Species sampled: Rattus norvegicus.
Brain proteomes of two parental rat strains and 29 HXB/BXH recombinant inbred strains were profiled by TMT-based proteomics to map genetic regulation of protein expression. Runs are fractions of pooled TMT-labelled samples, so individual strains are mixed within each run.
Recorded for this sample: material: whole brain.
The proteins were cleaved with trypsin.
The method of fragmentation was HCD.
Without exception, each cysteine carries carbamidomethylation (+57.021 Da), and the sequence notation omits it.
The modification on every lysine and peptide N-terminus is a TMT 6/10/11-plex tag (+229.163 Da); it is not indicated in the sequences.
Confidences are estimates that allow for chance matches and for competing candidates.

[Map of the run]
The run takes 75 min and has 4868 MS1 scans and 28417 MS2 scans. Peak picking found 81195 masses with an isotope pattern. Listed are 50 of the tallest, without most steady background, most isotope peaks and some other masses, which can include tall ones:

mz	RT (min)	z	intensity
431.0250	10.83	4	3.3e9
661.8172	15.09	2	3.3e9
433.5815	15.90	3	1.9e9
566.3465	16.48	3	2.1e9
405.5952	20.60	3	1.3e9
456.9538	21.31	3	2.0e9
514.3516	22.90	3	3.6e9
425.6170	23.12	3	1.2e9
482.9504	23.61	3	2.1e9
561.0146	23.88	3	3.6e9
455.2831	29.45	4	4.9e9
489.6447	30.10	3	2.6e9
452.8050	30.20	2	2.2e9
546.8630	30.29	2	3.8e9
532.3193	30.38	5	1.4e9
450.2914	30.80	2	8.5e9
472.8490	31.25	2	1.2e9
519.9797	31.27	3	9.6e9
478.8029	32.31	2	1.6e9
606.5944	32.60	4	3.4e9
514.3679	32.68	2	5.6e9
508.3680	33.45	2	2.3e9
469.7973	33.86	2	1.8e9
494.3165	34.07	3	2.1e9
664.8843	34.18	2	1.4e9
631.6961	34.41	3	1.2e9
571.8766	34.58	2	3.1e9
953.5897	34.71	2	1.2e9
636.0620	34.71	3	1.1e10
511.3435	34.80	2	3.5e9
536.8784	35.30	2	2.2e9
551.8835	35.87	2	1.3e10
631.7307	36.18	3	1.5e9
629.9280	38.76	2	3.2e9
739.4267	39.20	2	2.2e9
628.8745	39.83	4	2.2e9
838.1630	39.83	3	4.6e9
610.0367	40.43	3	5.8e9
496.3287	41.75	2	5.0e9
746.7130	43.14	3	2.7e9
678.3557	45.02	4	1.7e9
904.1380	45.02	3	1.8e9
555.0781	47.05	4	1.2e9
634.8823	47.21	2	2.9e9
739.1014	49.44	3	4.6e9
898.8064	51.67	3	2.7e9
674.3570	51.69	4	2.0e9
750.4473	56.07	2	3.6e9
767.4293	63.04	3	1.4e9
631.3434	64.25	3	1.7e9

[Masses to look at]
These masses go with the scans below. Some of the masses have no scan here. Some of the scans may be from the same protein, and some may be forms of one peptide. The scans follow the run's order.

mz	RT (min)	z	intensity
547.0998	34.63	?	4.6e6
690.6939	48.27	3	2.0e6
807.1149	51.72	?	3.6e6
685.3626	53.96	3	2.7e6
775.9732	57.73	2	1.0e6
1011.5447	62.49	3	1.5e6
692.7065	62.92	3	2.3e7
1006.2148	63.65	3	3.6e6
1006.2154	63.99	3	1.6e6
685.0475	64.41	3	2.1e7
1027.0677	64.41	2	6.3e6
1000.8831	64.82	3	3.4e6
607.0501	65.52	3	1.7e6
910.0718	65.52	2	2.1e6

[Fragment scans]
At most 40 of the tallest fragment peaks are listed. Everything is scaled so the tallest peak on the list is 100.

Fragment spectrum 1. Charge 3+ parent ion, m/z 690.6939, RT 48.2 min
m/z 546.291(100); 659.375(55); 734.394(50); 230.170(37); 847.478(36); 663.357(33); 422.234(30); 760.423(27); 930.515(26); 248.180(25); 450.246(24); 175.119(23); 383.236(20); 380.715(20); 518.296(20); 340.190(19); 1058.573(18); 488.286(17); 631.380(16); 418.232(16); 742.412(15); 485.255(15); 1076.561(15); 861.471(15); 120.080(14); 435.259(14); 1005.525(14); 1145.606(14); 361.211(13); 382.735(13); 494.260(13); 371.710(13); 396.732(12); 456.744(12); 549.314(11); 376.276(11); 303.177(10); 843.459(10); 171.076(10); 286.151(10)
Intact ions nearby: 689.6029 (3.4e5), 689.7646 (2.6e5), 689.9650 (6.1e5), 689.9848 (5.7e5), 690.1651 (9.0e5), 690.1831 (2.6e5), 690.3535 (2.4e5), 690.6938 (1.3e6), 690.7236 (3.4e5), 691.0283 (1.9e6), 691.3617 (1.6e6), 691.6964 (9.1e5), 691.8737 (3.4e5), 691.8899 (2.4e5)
Interpretation: MGQLTTSGAM(ox)LANVFQR (99%)
From: RAB11-binding protein RELCH (Relch, A0A8I5ZRA1)
Assigned peaks: 175.119 (y_1 +R) | 303.177 (y_2 +Q) | 450.246 (y_3 +F) | 549.314 (y_4 +V) | 663.357 (y_5 +N) | 734.394 (y_6 +A) | 847.478 (y_7 +L) | 361.211 (b_1 +M) | 418.232 (b_2 +G) | 546.291 (b_3 +Q) | 659.375 (b_4 +L) | 760.423 (b_5 +T) | 861.471 (b_6 +T) | 1005.525 (b_8 +SG) | 1076.561 (b_9 +A) | 286.151 (y_2-NH3) | 930.515 (y_8-CH4SO) | 1058.573 (y_10-CH4SO) | 1145.606 (y_11-CH4SO) | 742.412 (b_5-H2O) | 843.459 (b_6-H2O) | 518.296 (a_3) | 631.380 (a_4) | 120.080 (F immonium) | 230.170 (intact tag)

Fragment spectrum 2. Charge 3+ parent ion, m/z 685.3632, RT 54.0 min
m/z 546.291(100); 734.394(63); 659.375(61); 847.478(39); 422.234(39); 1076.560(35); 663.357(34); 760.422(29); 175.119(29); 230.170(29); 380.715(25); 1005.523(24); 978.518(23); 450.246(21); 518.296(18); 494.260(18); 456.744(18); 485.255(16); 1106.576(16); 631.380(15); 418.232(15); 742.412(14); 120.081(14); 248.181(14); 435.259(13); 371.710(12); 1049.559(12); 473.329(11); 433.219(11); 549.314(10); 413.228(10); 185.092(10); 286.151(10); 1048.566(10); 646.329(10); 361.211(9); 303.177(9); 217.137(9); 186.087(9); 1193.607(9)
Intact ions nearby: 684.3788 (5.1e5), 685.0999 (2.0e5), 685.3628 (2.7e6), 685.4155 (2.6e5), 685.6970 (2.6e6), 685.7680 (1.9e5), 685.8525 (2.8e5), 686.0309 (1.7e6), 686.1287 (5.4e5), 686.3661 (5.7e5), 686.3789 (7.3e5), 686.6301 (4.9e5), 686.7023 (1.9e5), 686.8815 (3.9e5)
Relative to scan 1, this peptide measures about 15.99 Da lighter. Shared peaks include that scan's b_9, y_1, y_2, y_3, y_4, y_5, y_6 and y_7.
Interpretation: MGQLTTSGAMLANVFQR (99%)
From: RAB11-binding protein RELCH (Relch, A0A8I5ZRA1)
Assigned peaks: 175.119 (y_1 +R) | 303.177 (y_2 +Q) | 450.246 (y_3 +F) | 549.314 (y_4 +V) | 663.357 (y_5 +N) | 734.394 (y_6 +A) | 847.478 (y_7 +L) | 978.518 (y_8 +M) | 1049.559 (y_9 +A) | 1106.576 (y_10 +G) | 1193.607 (y_11 +S) | 361.211 (b_1 +M) | 418.232 (b_2 +G) | 546.291 (b_3 +Q) | 659.375 (b_4 +L) | 760.422 (b_5 +T) | 1005.523 (b_8 +TSG) | 1076.560 (b_9 +A) | 286.151 (y_2-NH3) | 433.219 (y_3-NH3) | 646.329 (y_5-NH3) | 742.412 (b_5-H2O) | 518.296 (a_3) | 631.380 (a_4) | 1048.566 (a_9) | 186.087 (internal-GQ) | 120.081 (F immonium) | 230.170 (intact tag)

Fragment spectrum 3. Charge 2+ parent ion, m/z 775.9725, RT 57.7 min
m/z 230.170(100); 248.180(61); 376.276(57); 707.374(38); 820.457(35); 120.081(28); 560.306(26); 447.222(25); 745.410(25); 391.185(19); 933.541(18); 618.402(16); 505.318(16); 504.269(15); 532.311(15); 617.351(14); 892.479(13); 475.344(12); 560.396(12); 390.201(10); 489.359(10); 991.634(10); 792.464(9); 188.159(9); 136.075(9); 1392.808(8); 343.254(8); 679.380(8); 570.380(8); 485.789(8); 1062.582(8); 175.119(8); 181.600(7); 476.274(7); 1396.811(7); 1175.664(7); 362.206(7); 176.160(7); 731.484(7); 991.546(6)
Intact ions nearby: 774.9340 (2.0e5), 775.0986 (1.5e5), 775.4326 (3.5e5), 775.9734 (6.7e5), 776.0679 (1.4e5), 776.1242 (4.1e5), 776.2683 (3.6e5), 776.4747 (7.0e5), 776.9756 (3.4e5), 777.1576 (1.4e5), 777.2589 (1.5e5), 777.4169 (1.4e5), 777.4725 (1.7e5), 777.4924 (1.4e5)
Interpretation: CGIFLILEK (99%)
From: PCI domain-containing protein 2 (Pcid2, A0ABK0LYJ9)
Assigned peaks: 376.276 (y_1 +K) | 505.318 (y_2 +E) | 618.402 (y_3 +L) | 731.484 (y_4 +I) | 991.634 (y_6 +FL) | 390.201 (b_1 +C) | 447.222 (b_2 +G) | 560.306 (b_3 +I) | 707.374 (b_4 +F) | 820.457 (b_5 +L) | 933.541 (b_6 +I) | 1175.664 (b_8 +LE) | 362.206 (a_1) | 532.311 (a_3) | 679.380 (a_4) | 792.464 (a_5) | 120.081 (F immonium) | 230.170 (intact tag)

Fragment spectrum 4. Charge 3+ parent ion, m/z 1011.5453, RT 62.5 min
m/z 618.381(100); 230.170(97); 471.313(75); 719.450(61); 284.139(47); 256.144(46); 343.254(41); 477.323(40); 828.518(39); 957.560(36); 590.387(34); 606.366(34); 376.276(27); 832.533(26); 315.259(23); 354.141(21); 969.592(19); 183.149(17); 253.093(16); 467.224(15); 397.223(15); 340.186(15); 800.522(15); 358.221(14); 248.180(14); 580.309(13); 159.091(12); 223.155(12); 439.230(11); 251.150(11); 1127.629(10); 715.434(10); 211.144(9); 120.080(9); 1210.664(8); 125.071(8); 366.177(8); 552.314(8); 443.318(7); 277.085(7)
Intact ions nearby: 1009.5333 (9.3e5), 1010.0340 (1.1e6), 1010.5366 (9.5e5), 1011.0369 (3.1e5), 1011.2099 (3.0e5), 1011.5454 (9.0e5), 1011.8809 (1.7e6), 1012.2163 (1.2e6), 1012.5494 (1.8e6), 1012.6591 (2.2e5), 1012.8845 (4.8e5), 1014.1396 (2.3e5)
Interpretation: IQFPIEM(ox)SM(ox)PWILTDHILETK (99%)
From: Cytoplasmic FMR1-interacting protein (Cyfip2, A0A0G2JT63)
Assigned peaks: 376.276 (y_1 +K) | 477.323 (y_2 +T) | 606.366 (y_3 +E) | 719.450 (y_4 +L) | 832.533 (y_5 +I) | 969.592 (y_6 +H) | 343.254 (b_1 +I) | 471.313 (b_2 +Q) | 618.381 (b_3 +F) | 715.434 (b_4 +P) | 828.518 (b_5 +I) | 957.560 (b_6 +E) | 1127.629 (b_8-CH4SO) | 315.259 (a_1) | 443.318 (a_2) | 590.387 (a_3) | 800.522 (a_5) | 183.149 (internal-PI-CO) | 211.144 (internal-PI) | 223.155 (internal-HI-CO) | 251.150 (internal-HI) | 253.093 (internal-DH) | 256.144 (internal-PW-CO) | 277.085 (internal-EM(ox)) | 284.139 (internal-PW) | 340.186 (internal-PIE) | 354.141 (internal-TDH) | 366.177 (internal-DHI) | 397.223 (internal-PWI) | 467.224 (internal-LTDH) | 120.080 (F immonium) | 159.091 (W immonium) | 230.170 (intact tag)

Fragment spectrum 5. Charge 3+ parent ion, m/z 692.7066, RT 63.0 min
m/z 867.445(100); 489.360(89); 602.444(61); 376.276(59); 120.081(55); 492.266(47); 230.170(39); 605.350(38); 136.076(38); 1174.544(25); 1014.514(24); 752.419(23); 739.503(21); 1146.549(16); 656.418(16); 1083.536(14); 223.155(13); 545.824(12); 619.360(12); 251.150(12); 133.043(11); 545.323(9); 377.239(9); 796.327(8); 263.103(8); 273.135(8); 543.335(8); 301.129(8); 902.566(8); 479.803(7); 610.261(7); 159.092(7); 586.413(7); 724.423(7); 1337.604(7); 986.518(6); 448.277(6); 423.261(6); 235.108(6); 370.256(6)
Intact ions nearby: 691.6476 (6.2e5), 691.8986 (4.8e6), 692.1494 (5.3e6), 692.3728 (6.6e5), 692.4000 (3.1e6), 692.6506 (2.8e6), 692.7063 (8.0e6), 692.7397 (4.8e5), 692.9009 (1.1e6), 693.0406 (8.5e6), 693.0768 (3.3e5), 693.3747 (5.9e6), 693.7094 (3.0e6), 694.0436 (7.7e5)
Interpretation: FDLFDFCYHLLK (99%)
From: Cytoplasmic FMR1-interacting protein (Cyfip2, A0A0G2JT63)
Assigned peaks: 376.276 (y_1 +K) | 489.360 (y_2 +L) | 602.444 (y_3 +L) | 739.503 (y_4 +H) | 370.256 (y_4²⁺) | 902.566 (y_5 +Y) | 377.239 (b_1 +F) | 492.266 (b_2 +D) | 605.350 (b_3 +L) | 752.419 (b_4 +F) | 867.445 (b_5 +D) | 1014.514 (b_6 +F) | 1174.544 (b_7 +C) | 1337.604 (b_8 +Y) | 724.423 (a_4) | 986.518 (a_6) | 1146.549 (a_7) | 223.155 (internal-HL-CO) | 235.108 (internal-FD-CO) | 251.150 (internal-HL) | 263.103 (internal-FD) | 273.135 (internal-YH-CO) | 301.129 (internal-YH) | 120.081 (F immonium) | 133.043 (C(cam) immonium) | 136.076 (Y immonium) | 230.170 (intact tag)

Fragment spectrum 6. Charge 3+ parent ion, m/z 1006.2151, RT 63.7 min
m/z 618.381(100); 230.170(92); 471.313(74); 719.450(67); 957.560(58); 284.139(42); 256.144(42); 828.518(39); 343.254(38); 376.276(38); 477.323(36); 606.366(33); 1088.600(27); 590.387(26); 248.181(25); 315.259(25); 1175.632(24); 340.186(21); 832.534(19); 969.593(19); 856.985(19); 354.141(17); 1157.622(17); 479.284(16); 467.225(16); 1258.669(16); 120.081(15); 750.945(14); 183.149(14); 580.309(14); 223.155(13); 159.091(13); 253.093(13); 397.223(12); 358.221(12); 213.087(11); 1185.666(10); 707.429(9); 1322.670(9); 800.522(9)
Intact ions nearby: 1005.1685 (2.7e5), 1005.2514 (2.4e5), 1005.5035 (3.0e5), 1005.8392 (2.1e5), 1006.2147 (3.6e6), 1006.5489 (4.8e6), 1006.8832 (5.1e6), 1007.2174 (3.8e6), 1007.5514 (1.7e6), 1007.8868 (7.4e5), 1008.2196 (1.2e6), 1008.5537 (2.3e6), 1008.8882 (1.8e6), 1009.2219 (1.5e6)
Compared with scan 4, the neutral mass is about 15.99 Da lighter. The peaks in common include scan 4's b_5, b_6, y_1, y_2, y_3, y_4, y_5 and y_6.
Interpretation: IQFPIEMSM(ox)PWILTDHILETK (99%)
From: Cytoplasmic FMR1-interacting protein (Cyfip2, A0A0G2JT63)
Assigned peaks: 376.276 (y_1 +K) | 477.323 (y_2 +T) | 606.366 (y_3 +E) | 719.450 (y_4 +L) | 832.534 (y_5 +I) | 969.593 (y_6 +H) | 1185.666 (y_8 +TD) | 343.254 (b_1 +I) | 471.313 (b_2 +Q) | 618.381 (b_3 +F) | 828.518 (b_5 +PI) | 957.560 (b_6 +E) | 1088.600 (b_7 +M) | 1175.632 (b_8 +S) | 1322.670 (b_9 +M(ox)) | 1157.622 (b_8-H2O) | 1258.669 (b_9-CH4SO) | 315.259 (a_1) | 590.387 (a_3) | 800.522 (a_5) | 253.093 (internal-DH) | 256.144 (internal-PW-CO) | 284.139 (internal-PW) | 340.186 (internal-PIE) | 354.141 (internal-TDH) | 397.223 (internal-PWI) | 467.225 (internal-LTDH) | 120.081 (F immonium) | 159.091 (W immonium) | 230.170 (intact tag)

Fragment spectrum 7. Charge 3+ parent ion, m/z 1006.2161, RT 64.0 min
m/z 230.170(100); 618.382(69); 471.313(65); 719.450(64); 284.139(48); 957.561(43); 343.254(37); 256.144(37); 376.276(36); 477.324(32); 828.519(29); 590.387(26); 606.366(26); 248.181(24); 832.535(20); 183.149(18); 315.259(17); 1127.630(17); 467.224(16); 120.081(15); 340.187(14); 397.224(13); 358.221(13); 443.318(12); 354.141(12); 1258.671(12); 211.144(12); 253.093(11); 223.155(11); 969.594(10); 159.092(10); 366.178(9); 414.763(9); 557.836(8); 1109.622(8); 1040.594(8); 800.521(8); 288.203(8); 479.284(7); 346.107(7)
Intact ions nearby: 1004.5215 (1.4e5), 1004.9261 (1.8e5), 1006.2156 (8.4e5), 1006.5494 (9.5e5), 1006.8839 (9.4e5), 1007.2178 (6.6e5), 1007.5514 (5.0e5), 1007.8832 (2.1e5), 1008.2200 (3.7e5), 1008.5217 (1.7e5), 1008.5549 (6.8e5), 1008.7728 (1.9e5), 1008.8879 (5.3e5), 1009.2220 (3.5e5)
Same precursor as scan 6 and at about the same time. Shared peaks include scan 6's b_5, b_6, y_1, y_2, y_3, y_4, y_5 and y_6.
Interpretation: IQFPIEMSM(ox)PWILTDHILETK (60%); or IQFPIEM(ox)SMPWILTDHILETK (40%)
The peaks do not settle the modification site.
From: Cytoplasmic FMR1-interacting protein (Cyfip2, A0A0G2JT63)
Assigned peaks (first sequence): 376.276 (y_1 +K) | 477.324 (y_2 +T) | 606.366 (y_3 +E) | 719.450 (y_4 +L) | 832.535 (y_5 +I) | 969.594 (y_6 +H) | 343.254 (b_1 +I) | 471.313 (b_2 +Q) | 618.382 (b_3 +F) | 828.519 (b_5 +PI) | 957.561 (b_6 +E) | 1258.671 (b_9-CH4SO) | 315.259 (a_1) | 443.318 (a_2) | 590.387 (a_3) | 800.521 (a_5) | 183.149 (internal-PI-CO) | 211.144 (internal-PI) | 253.093 (internal-DH) | 256.144 (internal-PW-CO) | 284.139 (internal-PW) | 340.187 (internal-PIE) | 354.141 (internal-TDH) | 366.178 (internal-DHI) | 397.224 (internal-PWI) | 467.224 (internal-LTDH) | 120.081 (F immonium) | 159.092 (W immonium) | 230.170 (intact tag)

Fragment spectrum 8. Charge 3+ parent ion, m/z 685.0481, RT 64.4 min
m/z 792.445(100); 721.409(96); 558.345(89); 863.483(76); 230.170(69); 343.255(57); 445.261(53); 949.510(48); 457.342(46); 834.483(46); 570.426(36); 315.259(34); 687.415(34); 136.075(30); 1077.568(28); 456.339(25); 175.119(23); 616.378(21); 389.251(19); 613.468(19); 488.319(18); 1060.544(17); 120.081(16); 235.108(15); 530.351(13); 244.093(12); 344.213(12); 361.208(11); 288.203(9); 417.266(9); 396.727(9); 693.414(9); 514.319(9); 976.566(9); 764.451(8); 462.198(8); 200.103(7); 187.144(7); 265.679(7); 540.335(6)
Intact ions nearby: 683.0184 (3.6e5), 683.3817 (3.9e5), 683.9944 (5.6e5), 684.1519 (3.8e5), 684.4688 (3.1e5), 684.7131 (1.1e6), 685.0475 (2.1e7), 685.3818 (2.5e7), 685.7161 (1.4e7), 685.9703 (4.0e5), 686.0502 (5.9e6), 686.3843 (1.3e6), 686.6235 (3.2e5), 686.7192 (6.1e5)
Interpretation: NTIYAALQDFAQVTLR (99%)
From: Cytoplasmic FMR1-interacting protein (Cyfip2, A0A0G2JT63)
Assigned peaks: 175.119 (y_1 +R) | 288.203 (y_2 +L) | 389.251 (y_3 +T) | 488.319 (y_4 +V) | 616.378 (y_5 +Q) | 687.415 (y_6 +A) | 834.483 (y_7 +F) | 949.510 (y_8 +D) | 1077.568 (y_9 +Q) | 344.213 (b_1 +N) | 445.261 (b_2 +T) | 558.345 (b_3 +I) | 721.409 (b_4 +Y) | 792.445 (b_5 +A) | 863.483 (b_6 +A) | 976.566 (b_7 +L) | 1060.544 (y_9-NH3) | 540.335 (b_3-H2O) | 417.266 (a_2) | 530.351 (a_3) | 693.414 (a_4) | 764.451 (a_5) | 200.103 (internal-AQ) | 235.108 (internal-YA) | 244.093 (internal-QD) | 462.198 (internal-QDFA) | 120.081 (F immonium) | 136.075 (Y immonium) | 230.170 (intact tag)

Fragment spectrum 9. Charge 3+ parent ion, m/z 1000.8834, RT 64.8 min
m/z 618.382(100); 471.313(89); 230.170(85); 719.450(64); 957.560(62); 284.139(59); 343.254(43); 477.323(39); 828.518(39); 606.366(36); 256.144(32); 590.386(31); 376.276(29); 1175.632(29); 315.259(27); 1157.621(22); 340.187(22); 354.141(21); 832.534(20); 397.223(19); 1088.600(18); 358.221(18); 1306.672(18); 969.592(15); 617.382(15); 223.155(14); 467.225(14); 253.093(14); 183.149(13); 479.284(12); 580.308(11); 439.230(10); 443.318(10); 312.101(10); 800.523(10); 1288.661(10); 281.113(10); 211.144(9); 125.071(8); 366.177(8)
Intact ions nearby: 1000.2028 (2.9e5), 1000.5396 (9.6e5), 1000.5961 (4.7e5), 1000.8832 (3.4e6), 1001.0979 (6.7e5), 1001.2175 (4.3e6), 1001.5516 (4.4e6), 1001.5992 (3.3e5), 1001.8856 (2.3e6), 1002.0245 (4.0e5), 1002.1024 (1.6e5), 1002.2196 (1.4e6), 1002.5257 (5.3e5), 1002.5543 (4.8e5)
Relative to scan 6, this peptide measures about 16.00 Da lighter. Shared peaks include scan 6's b_7, b_8, y_1, y_2, y_3, y_4, y_5 and y_6. Moved by the same mass: scan 6's b_9 to 1306.672.
Interpretation: IQFPIEMSMPWILTDHILETK (99%)
From: Cytoplasmic FMR1-interacting protein (Cyfip2, A0A0G2JT63)
Assigned peaks: 376.276 (y_1 +K) | 477.323 (y_2 +T) | 606.366 (y_3 +E) | 719.450 (y_4 +L) | 832.534 (y_5 +I) | 969.592 (y_6 +H) | 343.254 (b_1 +I) | 471.313 (b_2 +Q) | 618.382 (b_3 +F) | 828.518 (b_5 +PI) | 957.560 (b_6 +E) | 1088.600 (b_7 +M) | 1175.632 (b_8 +S) | 1306.672 (b_9 +M) | 1157.621 (b_8-H2O) | 1288.661 (b_9-H2O) | 315.259 (a_1) | 443.318 (a_2) | 590.386 (a_3) | 800.523 (a_5) | 183.149 (internal-PI-CO) | 211.144 (internal-PI) | 253.093 (internal-DH) | 256.144 (internal-PW-CO) | 284.139 (internal-PW) | 340.187 (internal-PIE) | 354.141 (internal-TDH) | 366.177 (internal-DHI) | 397.223 (internal-PWI) | 467.225 (internal-LTDH) | 230.170 (intact tag)

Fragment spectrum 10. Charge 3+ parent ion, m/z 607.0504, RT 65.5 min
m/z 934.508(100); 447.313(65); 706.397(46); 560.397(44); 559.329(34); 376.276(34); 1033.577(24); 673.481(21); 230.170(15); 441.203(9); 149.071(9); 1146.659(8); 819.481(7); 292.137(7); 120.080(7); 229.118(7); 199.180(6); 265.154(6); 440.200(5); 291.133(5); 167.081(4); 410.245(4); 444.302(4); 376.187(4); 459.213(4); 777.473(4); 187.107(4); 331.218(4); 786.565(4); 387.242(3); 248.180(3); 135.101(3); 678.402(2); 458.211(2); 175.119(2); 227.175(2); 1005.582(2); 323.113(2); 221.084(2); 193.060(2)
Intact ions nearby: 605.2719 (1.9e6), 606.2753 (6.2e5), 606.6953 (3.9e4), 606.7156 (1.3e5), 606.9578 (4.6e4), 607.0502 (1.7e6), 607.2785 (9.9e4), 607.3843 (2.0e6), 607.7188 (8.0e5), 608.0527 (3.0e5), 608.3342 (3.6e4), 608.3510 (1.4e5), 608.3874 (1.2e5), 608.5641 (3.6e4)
Interpretation: TLDFIDVLLLAK (99%)
From: Uncharacterized protein (ENSRNOG00000067067, A0A8I6GEF2) (or a close relative)
Assigned peaks: 376.276 (y_1 +K) | 447.313 (y_2 +A) | 560.397 (y_3 +L) | 673.481 (y_4 +L) | 786.565 (y_5 +L) | 331.218 (b_1 +T) | 444.302 (b_2 +L) | 559.329 (b_3 +D) | 706.397 (b_4 +F) | 819.481 (b_5 +I) | 934.508 (b_6 +D) | 1033.577 (b_7 +V) | 1146.659 (b_8 +L) | 678.402 (a_4) | 1005.582 (a_7) | 199.180 (internal-LL-CO) | 227.175 (internal-LL) | 229.118 (internal-LD) | 376.187 (internal-LDF) | 120.080 (F immonium) | 230.170 (intact tag)

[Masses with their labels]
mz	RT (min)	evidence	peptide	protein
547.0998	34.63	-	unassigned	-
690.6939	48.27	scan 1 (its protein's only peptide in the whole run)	MGQLTTSGAM(ox)LANVFQR	Relch (rests on one peptide)
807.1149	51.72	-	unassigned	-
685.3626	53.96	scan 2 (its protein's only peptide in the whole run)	MGQLTTSGAMLANVFQR	Relch (rests on one peptide)
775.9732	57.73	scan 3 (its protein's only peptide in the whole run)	CGIFLILEK	Pcid2 (rests on one peptide)
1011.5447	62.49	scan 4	IQFPIEM(ox)SM(ox)PWILTDHILETK	Cyfip2
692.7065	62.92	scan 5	FDLFDFCYHLLK	Cyfip2
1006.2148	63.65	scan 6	IQFPIEMSM(ox)PWILTDHILETK	Cyfip2
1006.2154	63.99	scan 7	IQFPIEMSM(ox)PWILTDHILETK (site uncertain)	Cyfip2
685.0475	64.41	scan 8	NTIYAALQDFAQVTLR	Cyfip2
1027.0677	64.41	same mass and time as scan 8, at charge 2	NTIYAALQDFAQVTLR	Cyfip2
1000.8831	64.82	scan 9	IQFPIEMSMPWILTDHILETK	Cyfip2
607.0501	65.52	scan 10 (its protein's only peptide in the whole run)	TLDFIDVLLLAK	Uncharacterized protein (A0A8I6GEF2) (or a close relative) (rests on one peptide)
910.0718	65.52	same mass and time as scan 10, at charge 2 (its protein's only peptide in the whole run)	TLDFIDVLLLAK	Uncharacterized protein (A0A8I6GEF2) (or a close relative) (rests on one peptide)

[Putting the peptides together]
- Scans 4, 5, 6, 7, 8 and 9: 3 peptides of Cytoplasmic FMR1-interacting protein (Cyfip2, A0A0G2JT63). These scans cover residues 477-492, 660-680 and 1198-1209 of its 1278 residues.